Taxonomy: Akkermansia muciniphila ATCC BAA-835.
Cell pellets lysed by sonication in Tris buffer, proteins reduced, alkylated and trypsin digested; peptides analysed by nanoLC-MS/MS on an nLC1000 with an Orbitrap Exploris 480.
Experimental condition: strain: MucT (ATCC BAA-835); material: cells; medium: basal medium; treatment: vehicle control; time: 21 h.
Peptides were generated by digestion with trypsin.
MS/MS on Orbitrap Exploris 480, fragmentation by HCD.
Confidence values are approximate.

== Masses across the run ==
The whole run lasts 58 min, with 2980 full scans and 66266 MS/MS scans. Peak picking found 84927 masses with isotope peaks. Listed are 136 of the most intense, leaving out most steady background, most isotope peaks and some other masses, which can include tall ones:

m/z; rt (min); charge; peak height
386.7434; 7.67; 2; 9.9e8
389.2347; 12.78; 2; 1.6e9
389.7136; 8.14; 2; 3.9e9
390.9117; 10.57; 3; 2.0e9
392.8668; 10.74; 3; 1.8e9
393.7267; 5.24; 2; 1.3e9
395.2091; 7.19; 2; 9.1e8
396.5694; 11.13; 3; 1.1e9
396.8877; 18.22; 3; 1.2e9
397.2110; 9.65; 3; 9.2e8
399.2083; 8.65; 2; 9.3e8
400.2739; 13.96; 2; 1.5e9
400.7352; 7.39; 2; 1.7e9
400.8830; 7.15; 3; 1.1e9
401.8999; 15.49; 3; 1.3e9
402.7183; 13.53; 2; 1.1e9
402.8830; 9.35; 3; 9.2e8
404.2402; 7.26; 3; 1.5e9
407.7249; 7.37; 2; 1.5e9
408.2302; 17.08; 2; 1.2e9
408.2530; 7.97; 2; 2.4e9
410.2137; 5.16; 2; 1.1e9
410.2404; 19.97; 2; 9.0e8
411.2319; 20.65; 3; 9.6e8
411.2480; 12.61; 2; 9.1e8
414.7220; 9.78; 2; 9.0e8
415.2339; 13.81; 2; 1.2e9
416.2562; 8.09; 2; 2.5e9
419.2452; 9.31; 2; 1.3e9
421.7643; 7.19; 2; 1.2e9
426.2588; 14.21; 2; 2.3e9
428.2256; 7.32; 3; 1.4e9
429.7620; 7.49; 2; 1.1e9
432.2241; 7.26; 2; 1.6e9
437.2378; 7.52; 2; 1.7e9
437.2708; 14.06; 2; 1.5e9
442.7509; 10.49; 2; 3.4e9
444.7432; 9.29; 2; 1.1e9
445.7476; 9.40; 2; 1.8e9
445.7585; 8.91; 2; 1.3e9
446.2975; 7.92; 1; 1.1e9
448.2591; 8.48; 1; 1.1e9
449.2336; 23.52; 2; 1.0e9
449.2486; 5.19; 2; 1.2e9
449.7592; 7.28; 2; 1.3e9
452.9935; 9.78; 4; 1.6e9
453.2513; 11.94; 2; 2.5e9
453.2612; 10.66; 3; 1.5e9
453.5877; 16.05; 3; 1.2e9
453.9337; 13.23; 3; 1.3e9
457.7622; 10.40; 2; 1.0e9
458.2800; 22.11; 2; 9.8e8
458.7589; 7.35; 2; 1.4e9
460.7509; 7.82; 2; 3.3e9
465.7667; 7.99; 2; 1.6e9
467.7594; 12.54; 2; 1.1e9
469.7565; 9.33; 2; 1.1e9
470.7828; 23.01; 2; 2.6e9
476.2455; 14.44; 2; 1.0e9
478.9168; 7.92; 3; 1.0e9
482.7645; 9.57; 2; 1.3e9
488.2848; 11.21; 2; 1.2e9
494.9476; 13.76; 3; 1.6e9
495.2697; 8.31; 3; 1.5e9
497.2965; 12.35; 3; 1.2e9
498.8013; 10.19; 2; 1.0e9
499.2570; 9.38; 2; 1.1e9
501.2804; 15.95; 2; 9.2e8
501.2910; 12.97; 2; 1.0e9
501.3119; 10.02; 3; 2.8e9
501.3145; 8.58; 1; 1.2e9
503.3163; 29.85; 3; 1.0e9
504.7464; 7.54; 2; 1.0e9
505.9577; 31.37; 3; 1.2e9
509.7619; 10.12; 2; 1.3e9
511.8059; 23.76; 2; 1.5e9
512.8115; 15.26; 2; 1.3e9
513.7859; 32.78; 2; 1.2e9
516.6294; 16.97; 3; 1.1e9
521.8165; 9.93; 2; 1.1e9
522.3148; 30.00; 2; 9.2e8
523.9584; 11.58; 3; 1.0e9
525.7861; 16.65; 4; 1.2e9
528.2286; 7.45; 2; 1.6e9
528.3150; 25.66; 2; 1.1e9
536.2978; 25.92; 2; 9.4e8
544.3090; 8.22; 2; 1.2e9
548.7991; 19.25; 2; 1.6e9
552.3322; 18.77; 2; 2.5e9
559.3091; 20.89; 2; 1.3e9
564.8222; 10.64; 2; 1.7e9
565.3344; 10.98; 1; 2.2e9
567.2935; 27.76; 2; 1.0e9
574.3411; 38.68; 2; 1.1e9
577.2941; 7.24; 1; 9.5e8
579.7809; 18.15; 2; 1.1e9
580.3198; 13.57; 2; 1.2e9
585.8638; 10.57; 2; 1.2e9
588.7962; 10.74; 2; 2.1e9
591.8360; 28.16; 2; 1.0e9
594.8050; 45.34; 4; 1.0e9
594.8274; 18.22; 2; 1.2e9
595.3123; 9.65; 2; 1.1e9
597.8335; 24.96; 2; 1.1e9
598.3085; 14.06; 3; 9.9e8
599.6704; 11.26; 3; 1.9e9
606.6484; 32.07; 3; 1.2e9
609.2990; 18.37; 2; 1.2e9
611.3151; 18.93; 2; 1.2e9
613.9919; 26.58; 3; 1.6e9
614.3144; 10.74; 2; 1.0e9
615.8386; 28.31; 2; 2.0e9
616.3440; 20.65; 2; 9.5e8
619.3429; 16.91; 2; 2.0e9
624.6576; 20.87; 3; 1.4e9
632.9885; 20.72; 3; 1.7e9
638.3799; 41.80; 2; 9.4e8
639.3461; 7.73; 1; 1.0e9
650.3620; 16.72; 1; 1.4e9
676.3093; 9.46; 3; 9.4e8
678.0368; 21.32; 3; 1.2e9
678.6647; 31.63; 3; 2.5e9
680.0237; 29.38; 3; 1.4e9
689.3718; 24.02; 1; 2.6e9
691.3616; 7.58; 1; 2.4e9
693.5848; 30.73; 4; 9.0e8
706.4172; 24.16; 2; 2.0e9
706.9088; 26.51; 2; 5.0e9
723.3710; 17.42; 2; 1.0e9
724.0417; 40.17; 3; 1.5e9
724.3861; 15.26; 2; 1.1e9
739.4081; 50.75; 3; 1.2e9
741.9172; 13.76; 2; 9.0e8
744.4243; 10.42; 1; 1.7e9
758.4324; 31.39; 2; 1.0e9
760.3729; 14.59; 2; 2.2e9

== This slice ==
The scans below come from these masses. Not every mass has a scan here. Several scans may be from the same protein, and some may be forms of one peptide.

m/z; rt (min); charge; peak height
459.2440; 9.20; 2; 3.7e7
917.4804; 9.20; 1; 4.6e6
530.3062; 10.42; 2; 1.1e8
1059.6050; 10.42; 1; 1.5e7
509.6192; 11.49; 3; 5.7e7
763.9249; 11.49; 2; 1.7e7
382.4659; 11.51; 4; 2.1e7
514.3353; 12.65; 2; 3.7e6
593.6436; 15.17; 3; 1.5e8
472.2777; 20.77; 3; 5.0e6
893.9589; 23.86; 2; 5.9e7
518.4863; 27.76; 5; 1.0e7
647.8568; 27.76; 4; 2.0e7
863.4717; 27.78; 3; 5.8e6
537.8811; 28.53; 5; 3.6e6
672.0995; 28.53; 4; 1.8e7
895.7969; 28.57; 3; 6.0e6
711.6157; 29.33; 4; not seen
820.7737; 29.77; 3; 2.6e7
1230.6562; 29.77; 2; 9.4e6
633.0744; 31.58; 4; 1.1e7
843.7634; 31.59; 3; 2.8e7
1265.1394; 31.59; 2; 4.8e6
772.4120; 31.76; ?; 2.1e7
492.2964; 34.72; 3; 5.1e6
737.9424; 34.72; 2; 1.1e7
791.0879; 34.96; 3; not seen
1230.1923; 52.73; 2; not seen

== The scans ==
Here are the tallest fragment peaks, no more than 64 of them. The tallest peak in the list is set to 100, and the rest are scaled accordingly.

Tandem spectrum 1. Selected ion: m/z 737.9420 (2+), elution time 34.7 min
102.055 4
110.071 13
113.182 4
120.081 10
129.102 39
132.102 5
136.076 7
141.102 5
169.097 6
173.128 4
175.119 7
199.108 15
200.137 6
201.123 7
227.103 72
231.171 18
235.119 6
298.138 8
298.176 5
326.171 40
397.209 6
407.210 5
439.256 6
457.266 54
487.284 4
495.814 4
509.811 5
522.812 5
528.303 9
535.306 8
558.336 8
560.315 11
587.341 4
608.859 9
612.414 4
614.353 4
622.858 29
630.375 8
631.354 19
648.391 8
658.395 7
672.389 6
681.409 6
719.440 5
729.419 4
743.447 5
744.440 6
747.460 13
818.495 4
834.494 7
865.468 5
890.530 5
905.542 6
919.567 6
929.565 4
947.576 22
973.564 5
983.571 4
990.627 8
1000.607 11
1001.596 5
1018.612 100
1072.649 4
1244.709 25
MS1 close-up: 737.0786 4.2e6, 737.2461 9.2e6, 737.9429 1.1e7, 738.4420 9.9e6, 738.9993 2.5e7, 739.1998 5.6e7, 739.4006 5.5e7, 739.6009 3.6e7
Proposed peptides: {"KFMKIVSLAPEVL": "99%"}
Identified fragments:
| m/z | ion |
|---|---|
| 132.102 | y1 +L |
| 231.171 | y2 +V |
| 457.266 | y4 +PE |
| 528.303 | y5 +A |
| 407.210 | b3 +KFM |
| 535.306 | b4 +K |
| 648.391 | b5 +I |
| 747.460 | b6 +V |
| 834.494 | b7 +S |
| 947.576 | b8 +L |
| 1018.612 | b9 +A |
| 509.811 | b9²⁺ |
| 558.336 | b10²⁺ +P |
| 1244.709 | b11 +E |
| 622.858 | b11²⁺ |
| 672.389 | b12²⁺ +V |
| 439.256 | y4-H2O |
| 630.375 | b5-H2O |
| 929.565 | b8-H2O |
| 1000.607 | b9-H2O |
| 729.419 | parent-NH3²⁺ |
| 141.102 | int AP-CO |
| 169.097 | int AP |
| 173.128 | int SL-CO |
| 199.108 | int PE-CO |
| 201.123 | int SL |
| 227.103 | int PE |
| 298.138 | int APE |
| 326.171 | int PEV |
| 397.209 | int APEV |
| 102.055 | imm. E |
| 120.081 | imm. F |

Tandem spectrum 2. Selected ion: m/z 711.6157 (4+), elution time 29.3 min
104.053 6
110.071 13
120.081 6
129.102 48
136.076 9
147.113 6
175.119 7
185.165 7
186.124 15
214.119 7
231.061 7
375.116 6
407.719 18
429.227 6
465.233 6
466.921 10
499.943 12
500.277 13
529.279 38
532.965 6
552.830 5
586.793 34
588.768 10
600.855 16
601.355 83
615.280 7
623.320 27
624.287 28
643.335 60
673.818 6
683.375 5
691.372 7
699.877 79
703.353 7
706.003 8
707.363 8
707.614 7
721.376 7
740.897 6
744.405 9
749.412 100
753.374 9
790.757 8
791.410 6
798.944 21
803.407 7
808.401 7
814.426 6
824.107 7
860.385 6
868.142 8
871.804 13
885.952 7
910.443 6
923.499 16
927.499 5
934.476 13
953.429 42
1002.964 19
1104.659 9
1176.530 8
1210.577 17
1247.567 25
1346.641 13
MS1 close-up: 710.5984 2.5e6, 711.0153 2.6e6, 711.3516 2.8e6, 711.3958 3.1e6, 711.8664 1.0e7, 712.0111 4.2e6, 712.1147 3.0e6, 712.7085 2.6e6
Proposed peptides: {"DDGSVLRFDGNAVVIIDKDNNPRGTR": "99%"}
Identified fragments:
| m/z | ion |
|---|---|
| 175.119 | y1 +R |
| 814.426 | y7 |
| 407.719 | y7²⁺ |
| 465.233 | y8²⁺ +D |
| 529.279 | y9²⁺ +K |
| 586.793 | y10²⁺ +D |
| 643.335 | y11²⁺ +I |
| 429.227 | y11³⁺ |
| 699.877 | y12²⁺ +I |
| 466.921 | y12³⁺ |
| 749.412 | y13²⁺ +V |
| 499.943 | y13³⁺ |
| 798.944 | y14²⁺ +V |
| 532.965 | y14³⁺ |
| 790.757 | y21³⁺ |
| 871.804 | y24³⁺ +GSV |
| 231.061 | b2 +DD |
| 375.116 | b4 +GS |
| 1176.530 | b11 |
| 588.768 | b11²⁺ |
| 1247.567 | b12 +A |
| 624.287 | b12²⁺ |
| 1346.641 | b13 +V |
| 673.818 | b13²⁺ |
| 753.374 | b21³⁺ |
| 740.897 | y13-NH3²⁺ |
| 615.280 | b12-H2O²⁺ |
| 707.363 | parent-NH3⁴⁺ |
| 120.081 | imm. F |
| 500.277 | y13³⁺ M+1 |
| 707.614 | parent-NH3⁴⁺ M+1 |

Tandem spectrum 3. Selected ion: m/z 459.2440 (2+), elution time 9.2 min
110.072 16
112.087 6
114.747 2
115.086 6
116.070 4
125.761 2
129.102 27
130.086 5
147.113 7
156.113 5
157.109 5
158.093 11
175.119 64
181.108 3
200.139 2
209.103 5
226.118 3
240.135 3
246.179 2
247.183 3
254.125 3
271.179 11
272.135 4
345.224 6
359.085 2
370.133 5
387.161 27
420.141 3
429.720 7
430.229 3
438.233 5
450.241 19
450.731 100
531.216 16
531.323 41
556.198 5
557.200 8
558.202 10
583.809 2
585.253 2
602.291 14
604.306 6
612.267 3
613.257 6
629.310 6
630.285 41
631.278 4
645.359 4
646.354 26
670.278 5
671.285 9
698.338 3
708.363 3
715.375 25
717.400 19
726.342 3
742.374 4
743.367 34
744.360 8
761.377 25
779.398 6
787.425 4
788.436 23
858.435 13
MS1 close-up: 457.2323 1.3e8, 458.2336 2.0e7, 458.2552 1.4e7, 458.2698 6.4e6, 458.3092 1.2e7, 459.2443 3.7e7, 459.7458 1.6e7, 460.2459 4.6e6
Proposed peptides: {"RDDGSVLR": "99%"}
Identified fragments:
| m/z | ion |
|---|---|
| 175.119 | y1 +R |
| 531.323 | y5 |
| 646.354 | y6 +D |
| 761.377 | y7 +D |
| 272.135 | b2 +RD |
| 387.161 | b3 +D |
| 531.216 | b5 +GS |
| 630.285 | b6 +V |
| 743.367 | b7 +L |
| 157.109 | y1-H2O |
| 158.093 | y1-NH3 |
| 271.179 | y2-NH3 |
| 744.360 | y7-NH3 |
| 254.125 | b2-H2O |
| 370.133 | b3-NH3 |
| 612.267 | b6-H2O |
| 613.257 | b6-NH3 |
| 726.342 | b7-NH3 |
| 602.291 | a6 |
| 715.375 | a7 |
| 450.241 | parent-H2O²⁺ |
| 450.731 | parent-NH3²⁺ |
| 112.087 | imm. R-NH3 |

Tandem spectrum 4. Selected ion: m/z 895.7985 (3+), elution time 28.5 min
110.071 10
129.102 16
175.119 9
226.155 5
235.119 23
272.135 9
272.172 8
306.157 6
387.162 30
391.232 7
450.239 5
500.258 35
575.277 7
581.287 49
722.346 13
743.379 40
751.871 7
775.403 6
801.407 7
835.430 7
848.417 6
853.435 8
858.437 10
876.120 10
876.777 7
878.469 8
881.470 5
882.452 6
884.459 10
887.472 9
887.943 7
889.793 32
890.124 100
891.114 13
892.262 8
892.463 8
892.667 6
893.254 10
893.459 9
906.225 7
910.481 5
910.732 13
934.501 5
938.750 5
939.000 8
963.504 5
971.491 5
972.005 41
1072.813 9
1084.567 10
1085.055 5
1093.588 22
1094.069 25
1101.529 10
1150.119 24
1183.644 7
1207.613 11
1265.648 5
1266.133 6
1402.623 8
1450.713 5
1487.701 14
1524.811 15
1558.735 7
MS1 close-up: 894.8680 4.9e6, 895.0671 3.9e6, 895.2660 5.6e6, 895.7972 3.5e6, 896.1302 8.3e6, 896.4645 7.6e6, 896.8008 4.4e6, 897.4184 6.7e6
Relative to scan 3, this peptide measures about 1767.90 Da heavier. The peaks in common include that scan's b2, b3 and y1.
Proposed peptides: {"RDDGSVLRFDGNAVVIIDKDNNPR": "99%"}
Identified fragments:
| m/z | ion |
|---|---|
| 175.119 | y1 +R |
| 272.172 | y2 +P |
| 500.258 | y4 +NN |
| 971.491 | y8 |
| 1084.567 | y9 +I |
| 1183.644 | y10 +V |
| 1524.811 | y14 |
| 1150.119 | y21²⁺ |
| 272.135 | b2 +RD |
| 387.162 | b3 +D |
| 450.239 | b8²⁺ |
| 581.287 | b10²⁺ +FD |
| 751.871 | b14²⁺ |
| 801.407 | b15²⁺ +V |
| 972.005 | b18²⁺ +IID |
| 1207.613 | b22²⁺ |
| 882.452 | b8-NH3 |
| 1085.055 | b20-NH3²⁺ |
| 889.793 | parent-H2O³⁺ |
| 890.124 | parent-NH3³⁺ |

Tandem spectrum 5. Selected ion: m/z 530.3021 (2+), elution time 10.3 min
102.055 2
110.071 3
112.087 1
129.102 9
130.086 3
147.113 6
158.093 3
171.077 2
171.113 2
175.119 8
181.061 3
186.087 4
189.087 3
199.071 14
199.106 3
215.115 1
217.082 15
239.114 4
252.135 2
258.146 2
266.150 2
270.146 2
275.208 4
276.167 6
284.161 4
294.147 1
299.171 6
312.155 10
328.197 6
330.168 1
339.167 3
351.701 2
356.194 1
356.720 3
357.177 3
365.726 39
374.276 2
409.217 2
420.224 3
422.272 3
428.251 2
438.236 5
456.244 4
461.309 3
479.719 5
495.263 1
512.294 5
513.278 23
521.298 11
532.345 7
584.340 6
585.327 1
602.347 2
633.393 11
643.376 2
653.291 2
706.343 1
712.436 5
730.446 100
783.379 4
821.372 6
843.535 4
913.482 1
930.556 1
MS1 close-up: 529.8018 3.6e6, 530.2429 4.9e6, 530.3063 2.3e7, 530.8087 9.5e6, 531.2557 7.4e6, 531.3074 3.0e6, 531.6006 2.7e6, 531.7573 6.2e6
Proposed peptides: {"ESIPTASVKK": "90%"}
Identified fragments:
| m/z | ion |
|---|---|
| 147.113 | y1 +K |
| 275.208 | y2 +K |
| 374.276 | y3 +V |
| 461.309 | y4 +S |
| 532.345 | y5 +A |
| 633.393 | y6 +T |
| 730.446 | y7 +P |
| 365.726 | y7²⁺ |
| 843.535 | y8 +I |
| 422.272 | y8²⁺ |
| 930.556 | y9 +S |
| 217.082 | b2 +ES |
| 330.168 | b3 +I |
| 129.102 | y1-H2O |
| 130.086 | y1-NH3 |
| 712.436 | y7-H2O |
| 356.720 | y7-H2O²⁺ |
| 199.071 | b2-H2O |
| 312.155 | b3-H2O |
| 102.055 | a1 |
| 189.087 | a2 |
| 521.298 | parent-H2O²⁺ |
| 171.113 | int PT-CO |
| 199.106 | int PT |
| 252.135 | int PTA-H2O |
| 258.146 | int ASV |
| 270.146 | int PTA |
| 357.177 | int PTAS |
| 456.244 | int PTASV |
| 584.340 | int PTASVK |

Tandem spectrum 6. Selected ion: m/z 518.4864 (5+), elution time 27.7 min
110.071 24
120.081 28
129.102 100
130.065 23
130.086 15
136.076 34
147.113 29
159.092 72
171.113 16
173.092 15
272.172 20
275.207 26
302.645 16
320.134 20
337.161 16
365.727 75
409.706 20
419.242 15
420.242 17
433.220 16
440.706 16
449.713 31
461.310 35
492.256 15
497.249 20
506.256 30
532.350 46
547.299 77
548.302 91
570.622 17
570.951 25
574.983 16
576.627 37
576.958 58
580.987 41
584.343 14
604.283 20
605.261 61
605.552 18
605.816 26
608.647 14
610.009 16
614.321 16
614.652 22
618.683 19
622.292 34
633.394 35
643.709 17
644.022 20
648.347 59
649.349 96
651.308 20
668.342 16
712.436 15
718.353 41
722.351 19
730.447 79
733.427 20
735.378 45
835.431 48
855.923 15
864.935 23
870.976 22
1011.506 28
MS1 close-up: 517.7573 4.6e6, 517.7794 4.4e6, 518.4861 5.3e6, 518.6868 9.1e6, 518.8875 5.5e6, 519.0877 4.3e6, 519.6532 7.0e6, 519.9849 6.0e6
Relative to scan 5, this peptide measures about 1528.81 Da heavier. Shared peaks include that scan's y1, y2, y4, y5, y6, y7 and y7²⁺.
Proposed peptides: {"QAHIGDIITC[Propionamide]HIRESIPTASVKK": "85%", "other": "15%"}
Identified fragments:
| m/z | ion |
|---|---|
| 147.113 | y1 +K |
| 275.207 | y2 +K |
| 461.310 | y4 +SV |
| 532.350 | y5 +A |
| 633.394 | y6 +T |
| 730.447 | y7 +P |
| 365.727 | y7²⁺ |
| 733.427 | y13²⁺ |
| 547.299 | y14³⁺ +C[Propionamide] |
| 870.976 | y15²⁺ +T |
| 580.987 | y15³⁺ |
| 618.683 | y16³⁺ +I |
| 337.161 | b3 +QAH |
| 622.292 | b6 +IGD |
| 735.378 | b7 +I |
| 129.102 | y1-H2O |
| 130.086 | y1-NH3 |
| 712.436 | y7-H2O |
| 320.134 | b3-NH3 |
| 433.220 | b4-NH3 |
| 604.283 | b6-H2O |
| 605.261 | b6-NH3 |
| 302.645 | b6-H2O²⁺ |
| 718.353 | b7-NH3 |
| 864.935 | b15-NH3²⁺ |
| 171.113 | int IG |
| 173.092 | int TA |
| 584.343 | int PTASVK |
| 110.071 | imm. H |

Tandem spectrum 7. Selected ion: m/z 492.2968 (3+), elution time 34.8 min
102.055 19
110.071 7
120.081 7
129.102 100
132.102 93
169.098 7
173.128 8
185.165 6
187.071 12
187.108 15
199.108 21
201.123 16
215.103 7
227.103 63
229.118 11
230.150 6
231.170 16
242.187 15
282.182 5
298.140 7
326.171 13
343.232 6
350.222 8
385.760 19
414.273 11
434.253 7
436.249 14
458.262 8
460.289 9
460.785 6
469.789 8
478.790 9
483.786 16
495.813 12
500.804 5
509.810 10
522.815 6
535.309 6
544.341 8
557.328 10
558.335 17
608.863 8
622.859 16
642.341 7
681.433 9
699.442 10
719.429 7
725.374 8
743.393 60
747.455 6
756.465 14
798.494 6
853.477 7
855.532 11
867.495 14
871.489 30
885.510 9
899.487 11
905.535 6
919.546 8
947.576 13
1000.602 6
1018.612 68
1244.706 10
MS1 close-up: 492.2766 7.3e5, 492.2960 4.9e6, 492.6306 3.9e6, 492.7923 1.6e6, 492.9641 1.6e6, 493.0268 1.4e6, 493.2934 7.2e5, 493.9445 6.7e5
Same neutral mass as scan 1, at another charge and at about the same time. Shared peaks include that scan's b8, b9, b9²⁺, b10²⁺, b11, b11²⁺, y1 and y2.
Proposed peptides: {"KFMKIVSLAPEVL": "99%"}
Identified fragments:
| m/z | ion |
|---|---|
| 132.102 | y1 +L |
| 231.170 | y2 +V |
| 535.309 | b4 |
| 747.455 | b6 +IV |
| 947.576 | b8 +SL |
| 1018.612 | b9 +A |
| 509.810 | b9²⁺ |
| 558.335 | b10²⁺ +P |
| 1244.706 | b11 +E |
| 622.859 | b11²⁺ |
| 1000.602 | b9-H2O |
| 500.804 | b9-H2O²⁺ |
| 282.182 | int LAP |
| 298.140 | int APE |
| 326.171 | int PEV |
| 102.055 | imm. E |
| 120.081 | imm. F |

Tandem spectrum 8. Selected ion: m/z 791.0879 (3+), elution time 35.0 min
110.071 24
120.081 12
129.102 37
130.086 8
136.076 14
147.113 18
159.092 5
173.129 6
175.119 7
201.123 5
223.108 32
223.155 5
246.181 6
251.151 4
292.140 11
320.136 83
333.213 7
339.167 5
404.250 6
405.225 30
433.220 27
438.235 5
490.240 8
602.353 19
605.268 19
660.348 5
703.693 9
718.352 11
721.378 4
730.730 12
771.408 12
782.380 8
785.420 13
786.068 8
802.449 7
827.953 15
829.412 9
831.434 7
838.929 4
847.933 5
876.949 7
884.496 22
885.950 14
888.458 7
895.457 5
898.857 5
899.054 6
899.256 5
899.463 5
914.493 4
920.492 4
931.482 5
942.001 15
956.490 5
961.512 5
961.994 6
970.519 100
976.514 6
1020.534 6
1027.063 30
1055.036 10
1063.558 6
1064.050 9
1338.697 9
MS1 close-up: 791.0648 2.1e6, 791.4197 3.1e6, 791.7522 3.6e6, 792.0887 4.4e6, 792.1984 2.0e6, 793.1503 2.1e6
Proposed peptides: no confident match

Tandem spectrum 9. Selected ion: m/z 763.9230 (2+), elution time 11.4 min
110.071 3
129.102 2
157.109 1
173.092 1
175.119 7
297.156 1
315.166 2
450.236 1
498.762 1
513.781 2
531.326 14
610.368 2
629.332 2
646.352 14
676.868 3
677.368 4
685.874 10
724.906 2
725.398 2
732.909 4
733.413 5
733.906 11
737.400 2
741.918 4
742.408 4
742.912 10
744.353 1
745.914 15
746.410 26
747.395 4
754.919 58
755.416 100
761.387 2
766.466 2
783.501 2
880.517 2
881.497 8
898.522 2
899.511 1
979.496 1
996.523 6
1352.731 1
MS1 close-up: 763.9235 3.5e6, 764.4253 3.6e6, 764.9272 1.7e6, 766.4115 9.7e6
Against scan 3, the neutral mass is about 609.36 Da heavier. Recurring here: that scan's y1, y5 and y6. Shifted by that mass: that scan's b2 to 881.497 (b8 here), b3 to 996.523 (b9 here), b7 to 1352.731 (b13 here).
Proposed peptides: {"TAAPIRRDDGSVLR": "90%"}
Identified fragments:
| m/z | ion |
|---|---|
| 175.119 | y1 +R |
| 531.326 | y5 |
| 646.352 | y6 +D |
| 173.092 | b2 +TA |
| 610.368 | b6 |
| 766.466 | b7 +R |
| 881.497 | b8 +D |
| 996.523 | b9 +D |
| 498.762 | b9²⁺ |
| 1352.731 | b13 |
| 676.868 | b13²⁺ |
| 157.109 | y1-H2O |
| 629.332 | y6-NH3 |
| 744.353 | y7-NH3 |
| 450.236 | y8-H2O²⁺ |
| 979.496 | b9-NH3 |
| 754.919 | parent-H2O²⁺ |
| 755.416 | parent-NH3²⁺ |
| 677.368 | b13²⁺ M+1 |

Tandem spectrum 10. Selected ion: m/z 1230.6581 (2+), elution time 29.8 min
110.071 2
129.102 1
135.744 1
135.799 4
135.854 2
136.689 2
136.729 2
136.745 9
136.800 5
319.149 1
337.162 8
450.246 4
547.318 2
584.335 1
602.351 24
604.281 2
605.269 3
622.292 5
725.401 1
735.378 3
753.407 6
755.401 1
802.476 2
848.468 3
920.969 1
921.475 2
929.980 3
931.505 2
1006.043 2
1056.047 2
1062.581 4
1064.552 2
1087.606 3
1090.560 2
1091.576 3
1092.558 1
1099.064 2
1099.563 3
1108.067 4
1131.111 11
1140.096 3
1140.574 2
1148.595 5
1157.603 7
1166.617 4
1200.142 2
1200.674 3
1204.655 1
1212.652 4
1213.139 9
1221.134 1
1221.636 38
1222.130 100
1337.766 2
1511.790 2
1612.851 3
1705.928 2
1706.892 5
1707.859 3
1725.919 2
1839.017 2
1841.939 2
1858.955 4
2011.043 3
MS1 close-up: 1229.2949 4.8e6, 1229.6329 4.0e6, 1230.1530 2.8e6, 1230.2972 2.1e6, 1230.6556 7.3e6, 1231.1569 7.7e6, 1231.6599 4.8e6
Relative to scan 6, the neutral mass is about 128.09 Da lighter. The peaks in common include that scan's b3, b6 and b7. Shifted by that mass: scan 6's y7 to 602.351 (y6 here).
Proposed peptides: {"QAHIGDIITC[Propionamide]HIRESIPTASVK": "75%", "other": "25%"}
Identified fragments:
| m/z | ion |
|---|---|
| 602.351 | y6 |
| 802.476 | y8 +SI |
| 931.505 | y9 +E |
| 1087.606 | y10 +R |
| 1200.674 | y11 +I |
| 1337.766 | y12 +H |
| 1511.790 | y13 +C[Propionamide] |
| 1612.851 | y14 +T |
| 1725.919 | y15 +I |
| 1839.017 | y16 +I |
| 2011.043 | y18 +GD |
| 1006.043 | y18²⁺ |
| 1062.581 | y19²⁺ +I |
| 1131.111 | y20²⁺ +H |
| 1166.617 | y21²⁺ +A |
| 337.162 | b3 +QAH |
| 450.246 | b4 +I |
| 622.292 | b6 +GD |
| 735.378 | b7 +I |
| 848.468 | b8 +I |
| 1858.955 | b16 |
| 929.980 | b16²⁺ |
| 1064.552 | b19²⁺ +PTA |
| 1108.067 | b20²⁺ +S |
| 1157.603 | b21²⁺ +V |
| 129.102 | y1-H2O |
| 584.335 | y6-H2O |
| 319.149 | b3-H2O |
| 604.281 | b6-H2O |
| 605.269 | b6-NH3 |
| 1841.939 | b16-NH3 |
| 920.969 | b16-H2O²⁺ |
| 921.475 | b16-NH3²⁺ |
| 1056.047 | b19-NH3²⁺ |
| 1099.064 | b20-H2O²⁺ |
| 1099.563 | b20-NH3²⁺ |
| 1148.595 | b21-H2O²⁺ |
| 1221.636 | parent-H2O²⁺ |
| 1222.130 | parent-NH3²⁺ |
| 110.071 | imm. H |

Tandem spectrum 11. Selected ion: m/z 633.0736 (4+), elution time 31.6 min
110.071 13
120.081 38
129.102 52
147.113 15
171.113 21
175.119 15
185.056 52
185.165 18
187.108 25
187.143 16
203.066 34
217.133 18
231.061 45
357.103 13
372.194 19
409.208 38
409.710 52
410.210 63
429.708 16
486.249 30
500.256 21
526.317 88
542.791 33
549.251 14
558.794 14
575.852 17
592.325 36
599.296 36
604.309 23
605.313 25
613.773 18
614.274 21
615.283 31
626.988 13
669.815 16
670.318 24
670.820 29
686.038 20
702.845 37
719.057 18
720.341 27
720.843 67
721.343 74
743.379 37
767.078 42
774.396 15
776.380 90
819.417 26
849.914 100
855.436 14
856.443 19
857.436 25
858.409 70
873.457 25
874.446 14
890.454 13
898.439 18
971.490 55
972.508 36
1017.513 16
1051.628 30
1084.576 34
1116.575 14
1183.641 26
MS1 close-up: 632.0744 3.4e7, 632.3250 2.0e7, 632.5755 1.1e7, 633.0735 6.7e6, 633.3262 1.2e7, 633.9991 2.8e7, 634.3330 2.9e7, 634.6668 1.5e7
Compared with scan 4, the neutral mass is about 156.11 Da lighter. Recurring here: scan 4's y1, y4, y8, y9 and y10. Moved by the same mass: that scan's b3 to 231.061 (b2 here).
Proposed peptides: {"DDGSVLRFDGNAVVIIDKDNNPR": "99%"}
Identified fragments:
| m/z | ion |
|---|---|
| 175.119 | y1 +R |
| 500.256 | y4 +NNP |
| 615.283 | y5 +D |
| 858.409 | y7 +DK |
| 429.708 | y7²⁺ |
| 971.490 | y8 +I |
| 486.249 | y8²⁺ |
| 1084.576 | y9 +I |
| 542.791 | y9²⁺ |
| 1183.641 | y10 +V |
| 592.325 | y10²⁺ |
| 686.038 | y18³⁺ |
| 719.057 | y19³⁺ +V |
| 767.078 | y21³⁺ +GS |
| 231.061 | b2 +DD |
| 357.103 | b4-H2O |
| 203.066 | a2 |
| 120.081 | imm. F |

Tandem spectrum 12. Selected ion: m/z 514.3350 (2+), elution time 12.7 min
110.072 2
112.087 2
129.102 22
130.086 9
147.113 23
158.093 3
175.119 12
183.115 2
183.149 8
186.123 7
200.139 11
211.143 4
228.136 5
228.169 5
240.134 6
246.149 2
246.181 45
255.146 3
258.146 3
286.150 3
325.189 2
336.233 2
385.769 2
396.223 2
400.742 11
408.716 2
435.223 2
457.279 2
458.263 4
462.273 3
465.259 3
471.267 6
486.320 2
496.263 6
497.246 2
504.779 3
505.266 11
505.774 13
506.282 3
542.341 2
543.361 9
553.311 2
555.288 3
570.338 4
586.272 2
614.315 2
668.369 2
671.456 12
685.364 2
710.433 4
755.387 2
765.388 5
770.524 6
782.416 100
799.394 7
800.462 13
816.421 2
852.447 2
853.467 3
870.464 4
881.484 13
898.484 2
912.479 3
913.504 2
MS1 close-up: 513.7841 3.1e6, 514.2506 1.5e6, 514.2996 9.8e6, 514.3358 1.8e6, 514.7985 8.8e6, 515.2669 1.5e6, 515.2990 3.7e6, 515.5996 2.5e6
Proposed peptides: {"GTVVKAVVVR": "90%"}
Identified fragments:
| m/z | ion |
|---|---|
| 175.119 | y1 +R |
| 543.361 | y5 |
| 671.456 | y6 +K |
| 336.233 | y6²⁺ |
| 770.524 | y7 +V |
| 385.769 | y7²⁺ |
| 258.146 | b3 +GTV |
| 158.093 | y1-NH3 |
| 240.134 | b3-H2O |
| 112.087 | imm. R-NH3 |
Another precursor seems to contribute: NLSRVPDVK (2+), giving y1 147.113, b2 228.136, y2 246.181, y4 458.263, b4 471.267, b5 570.338, b7 782.416, y7 800.462, b8 881.484

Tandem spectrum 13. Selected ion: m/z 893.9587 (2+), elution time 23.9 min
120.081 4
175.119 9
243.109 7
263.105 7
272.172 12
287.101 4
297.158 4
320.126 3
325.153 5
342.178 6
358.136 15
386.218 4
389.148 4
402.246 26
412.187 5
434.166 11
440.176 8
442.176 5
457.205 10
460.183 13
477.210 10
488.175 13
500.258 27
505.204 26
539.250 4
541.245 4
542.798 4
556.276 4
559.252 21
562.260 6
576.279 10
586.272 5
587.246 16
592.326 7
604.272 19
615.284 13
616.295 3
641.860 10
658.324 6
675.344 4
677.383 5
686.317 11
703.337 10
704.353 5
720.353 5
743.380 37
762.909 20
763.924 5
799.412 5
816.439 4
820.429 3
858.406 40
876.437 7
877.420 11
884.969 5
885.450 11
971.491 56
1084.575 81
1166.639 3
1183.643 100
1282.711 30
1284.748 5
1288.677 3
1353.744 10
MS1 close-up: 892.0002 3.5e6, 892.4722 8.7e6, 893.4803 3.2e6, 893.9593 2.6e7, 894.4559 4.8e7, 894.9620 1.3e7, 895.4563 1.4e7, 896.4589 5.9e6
Compared with scan 11, this peptide measures about 742.36 Da lighter. Shared peaks include scan 11's y1, y4, y5, y7, y8, y9, y10 and y10²⁺.
Proposed peptides: {"FDGNAVVIIDKDNNPR": "99%"}
Identified fragments:
| m/z | ion |
|---|---|
| 175.119 | y1 +R |
| 272.172 | y2 +P |
| 386.218 | y3 +N |
| 500.258 | y4 +N |
| 615.284 | y5 +D |
| 743.380 | y6 +K |
| 858.406 | y7 +D |
| 971.491 | y8 +I |
| 1084.575 | y9 +I |
| 1183.643 | y10 +V |
| 592.326 | y10²⁺ |
| 1282.711 | y11 +V |
| 641.860 | y11²⁺ |
| 1353.744 | y12 +A |
| 677.383 | y12²⁺ |
| 762.909 | y14²⁺ +GN |
| 820.429 | y15²⁺ +D |
| 263.105 | b2 +FD |
| 320.126 | b3 +G |
| 434.166 | b4 +N |
| 505.204 | b5 +A |
| 604.272 | b6 +V |
| 703.337 | b7 +V |
| 488.175 | b5-NH3 |
| 587.246 | b6-NH3 |
| 686.317 | b7-NH3 |
| 477.210 | a5 |
| 576.279 | a6 |
| 675.344 | a7 |
| 885.450 | parent-NH3²⁺ |
| 243.109 | int GNA |
| 287.101 | int DGN |
| 342.178 | int GNAV |
| 358.136 | int DGNA |
| 120.081 | imm. F |

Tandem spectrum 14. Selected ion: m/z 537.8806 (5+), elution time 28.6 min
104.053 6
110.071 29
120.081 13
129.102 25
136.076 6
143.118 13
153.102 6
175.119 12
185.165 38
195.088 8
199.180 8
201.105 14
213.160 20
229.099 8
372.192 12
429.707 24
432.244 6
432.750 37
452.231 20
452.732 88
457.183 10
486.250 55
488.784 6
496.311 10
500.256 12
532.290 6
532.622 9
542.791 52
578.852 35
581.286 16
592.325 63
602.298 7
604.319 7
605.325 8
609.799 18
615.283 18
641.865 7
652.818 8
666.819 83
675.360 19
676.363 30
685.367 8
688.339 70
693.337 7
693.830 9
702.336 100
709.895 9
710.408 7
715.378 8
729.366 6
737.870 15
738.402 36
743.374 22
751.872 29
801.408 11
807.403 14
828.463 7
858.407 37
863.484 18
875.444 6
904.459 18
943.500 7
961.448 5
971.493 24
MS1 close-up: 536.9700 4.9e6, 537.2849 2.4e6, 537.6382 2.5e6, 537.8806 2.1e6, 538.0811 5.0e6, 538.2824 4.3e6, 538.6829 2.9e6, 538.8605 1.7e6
Same neutral mass as scan 4, in a different charge state and at about the same time. Recurring here: that scan's b10²⁺, b14²⁺, b15²⁺, y1, y4 and y8.
Proposed peptides: {"RDDGSVLRFDGNAVVIIDKDNNPR": "99%"}
Identified fragments:
| m/z | ion |
|---|---|
| 175.119 | y1 +R |
| 500.256 | y4 +NNP |
| 615.283 | y5 +D |
| 858.407 | y7 +DK |
| 429.707 | y7²⁺ |
| 971.493 | y8 +I |
| 486.250 | y8²⁺ |
| 542.791 | y9²⁺ +I |
| 592.325 | y10²⁺ +V |
| 641.865 | y11²⁺ +V |
| 743.374 | b7 |
| 372.192 | b7²⁺ |
| 581.286 | b10²⁺ +RFD |
| 609.799 | b11²⁺ +G |
| 666.819 | b12²⁺ +N |
| 702.336 | b13²⁺ +A |
| 751.872 | b14²⁺ +V |
| 801.408 | b15²⁺ +V |
| 693.337 | b13-H2O²⁺ |
| 693.830 | b13-NH3²⁺ |
| 715.378 | a7 |
| 185.165 | int VL-CO |
| 213.160 | int VL |
| 532.290 | int LRFD |
| 120.081 | imm. F |

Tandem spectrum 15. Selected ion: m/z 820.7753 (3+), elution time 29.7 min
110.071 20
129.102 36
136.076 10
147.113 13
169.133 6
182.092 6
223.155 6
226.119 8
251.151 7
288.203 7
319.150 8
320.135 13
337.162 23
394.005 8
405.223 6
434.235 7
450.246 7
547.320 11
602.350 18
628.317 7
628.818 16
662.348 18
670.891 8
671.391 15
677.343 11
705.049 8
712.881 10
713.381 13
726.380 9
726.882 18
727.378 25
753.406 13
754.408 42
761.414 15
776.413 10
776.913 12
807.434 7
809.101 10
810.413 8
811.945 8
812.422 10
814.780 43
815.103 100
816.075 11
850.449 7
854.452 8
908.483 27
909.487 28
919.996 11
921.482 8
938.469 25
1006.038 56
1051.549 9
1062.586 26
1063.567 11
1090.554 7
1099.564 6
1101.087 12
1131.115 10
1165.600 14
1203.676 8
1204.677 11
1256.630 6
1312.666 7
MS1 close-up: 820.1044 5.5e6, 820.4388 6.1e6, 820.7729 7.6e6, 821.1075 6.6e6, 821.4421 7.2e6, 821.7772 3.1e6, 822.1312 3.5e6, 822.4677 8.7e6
Proposed peptides: {"QAHIGDIITC[Propionamide]HIRESIPTASVK": "30%", "other": "70%"}
Identified fragments:
| m/z | ion |
|---|---|
| 147.113 | y1 +K |
| 602.350 | y6 |
| 1006.038 | y18²⁺ |
| 1062.586 | y19²⁺ +I |
| 1131.115 | y20²⁺ +H |
| 754.408 | y20³⁺ |
| 337.162 | b3 +QAH |
| 450.246 | b4 +I |
| 129.102 | y1-H2O |
| 182.092 | b2-H2O |
| 319.150 | b3-H2O |
| 320.135 | b3-NH3 |
| 1099.564 | b20-NH3²⁺ |
| 815.103 | parent-NH3³⁺ |
| 110.071 | imm. H |

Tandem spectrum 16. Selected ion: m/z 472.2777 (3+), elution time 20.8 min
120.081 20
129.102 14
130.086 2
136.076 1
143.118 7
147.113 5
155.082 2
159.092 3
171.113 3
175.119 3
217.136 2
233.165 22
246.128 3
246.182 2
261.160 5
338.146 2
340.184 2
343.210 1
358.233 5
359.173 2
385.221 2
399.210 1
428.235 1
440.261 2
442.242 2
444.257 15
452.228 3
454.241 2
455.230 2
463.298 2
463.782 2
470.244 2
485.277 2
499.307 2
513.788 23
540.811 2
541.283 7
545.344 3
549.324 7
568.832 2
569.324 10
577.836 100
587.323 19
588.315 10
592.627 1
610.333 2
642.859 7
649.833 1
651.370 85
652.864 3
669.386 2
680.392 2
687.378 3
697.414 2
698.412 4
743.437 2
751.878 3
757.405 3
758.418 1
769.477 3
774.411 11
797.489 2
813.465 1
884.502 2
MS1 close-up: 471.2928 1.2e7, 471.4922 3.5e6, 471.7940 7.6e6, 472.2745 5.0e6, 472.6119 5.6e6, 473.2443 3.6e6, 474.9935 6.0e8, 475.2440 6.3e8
Proposed peptides: {"IFGPVARELREK": "90%"}
Identified fragments:
| m/z | ion |
|---|---|
| 147.113 | y1 +K |
| 545.344 | y4 +LRE |
| 549.324 | y9²⁺ |
| 577.836 | y10²⁺ +G |
| 651.370 | y11²⁺ +F |
| 261.160 | b2 +IF |
| 129.102 | y1-H2O |
| 130.086 | y1-NH3 |
| 813.465 | y6-NH3 |
| 884.502 | y7-NH3 |
| 540.811 | y9-NH3²⁺ |
| 568.832 | y10-H2O²⁺ |
| 569.324 | y10-NH3²⁺ |
| 642.859 | y11-NH3²⁺ |
| 233.165 | a2 |
| 143.118 | int VA-CO |
| 155.082 | int GP |
| 171.113 | int VA |
| 120.081 | imm. F |

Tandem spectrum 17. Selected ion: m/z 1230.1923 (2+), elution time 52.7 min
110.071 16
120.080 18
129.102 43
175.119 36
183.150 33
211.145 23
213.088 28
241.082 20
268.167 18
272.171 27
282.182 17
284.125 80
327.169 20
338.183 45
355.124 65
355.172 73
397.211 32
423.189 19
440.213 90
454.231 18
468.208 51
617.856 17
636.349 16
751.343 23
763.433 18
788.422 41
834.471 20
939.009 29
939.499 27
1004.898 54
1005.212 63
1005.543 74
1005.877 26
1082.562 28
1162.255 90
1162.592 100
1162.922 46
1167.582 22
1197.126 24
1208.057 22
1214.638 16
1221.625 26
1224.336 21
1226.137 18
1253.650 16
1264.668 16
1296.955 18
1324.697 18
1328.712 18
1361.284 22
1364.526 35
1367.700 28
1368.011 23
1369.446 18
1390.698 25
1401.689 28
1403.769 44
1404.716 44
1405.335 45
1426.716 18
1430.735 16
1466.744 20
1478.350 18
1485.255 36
Proposed peptides: unidentified

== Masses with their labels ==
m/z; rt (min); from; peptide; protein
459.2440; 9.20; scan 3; RDDGSVLR; rplN
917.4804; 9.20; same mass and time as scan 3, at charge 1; RDDGSVLR; rplN
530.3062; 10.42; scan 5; ESIPTASVKK; rplN
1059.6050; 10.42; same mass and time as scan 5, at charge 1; ESIPTASVKK; rplN
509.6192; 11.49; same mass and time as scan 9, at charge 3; TAAPIRRDDGSVLR; rplN
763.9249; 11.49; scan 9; TAAPIRRDDGSVLR; rplN
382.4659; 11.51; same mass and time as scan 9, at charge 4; TAAPIRRDDGSVLR; rplN
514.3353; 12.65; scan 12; GTVVKAVVVR; rplN
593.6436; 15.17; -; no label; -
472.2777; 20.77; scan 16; IFGPVARELREK; rplN
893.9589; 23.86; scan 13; FDGNAVVIIDKDNNPR; rplN
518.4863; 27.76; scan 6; QAHIGDIITC[Propionamide]HIRESIPTASVKK; rplN
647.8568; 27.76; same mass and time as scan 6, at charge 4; QAHIGDIITC[Propionamide]HIRESIPTASVKK; rplN
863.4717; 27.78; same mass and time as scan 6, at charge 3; QAHIGDIITC[Propionamide]HIRESIPTASVKK; rplN
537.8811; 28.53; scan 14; RDDGSVLRFDGNAVVIIDKDNNPR; rplN
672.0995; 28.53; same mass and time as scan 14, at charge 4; RDDGSVLRFDGNAVVIIDKDNNPR; rplN
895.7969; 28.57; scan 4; RDDGSVLRFDGNAVVIIDKDNNPR; rplN
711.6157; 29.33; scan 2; DDGSVLRFDGNAVVIIDKDNNPRGTR; rplN
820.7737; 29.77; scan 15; QAHIGDIITC[Propionamide]HIRESIPTASVK (only a guess); rplN, if the peptide is right
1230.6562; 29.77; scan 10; QAHIGDIITC[Propionamide]HIRESIPTASVK (uncertain); rplN, if the peptide is right
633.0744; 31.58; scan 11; DDGSVLRFDGNAVVIIDKDNNPR; rplN
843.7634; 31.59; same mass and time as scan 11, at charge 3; DDGSVLRFDGNAVVIIDKDNNPR; rplN
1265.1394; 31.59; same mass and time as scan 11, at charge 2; DDGSVLRFDGNAVVIIDKDNNPR; rplN
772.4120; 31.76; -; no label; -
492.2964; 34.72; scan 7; KFMKIVSLAPEVL; rplN
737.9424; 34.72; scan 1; KFMKIVSLAPEVL; rplN
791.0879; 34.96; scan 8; no label; -
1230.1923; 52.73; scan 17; no label; -

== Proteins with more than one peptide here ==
- Scans 1, 2, 3, 4, 5, 6, 7, 9, 11, 12, 13, 14 and 16: 11 peptides of Large ribosomal subunit protein uL14 (rplN, B2UMS9). These scans cover residues 31-121 of its 121 residues. Scans 10 and 15 may belong here too.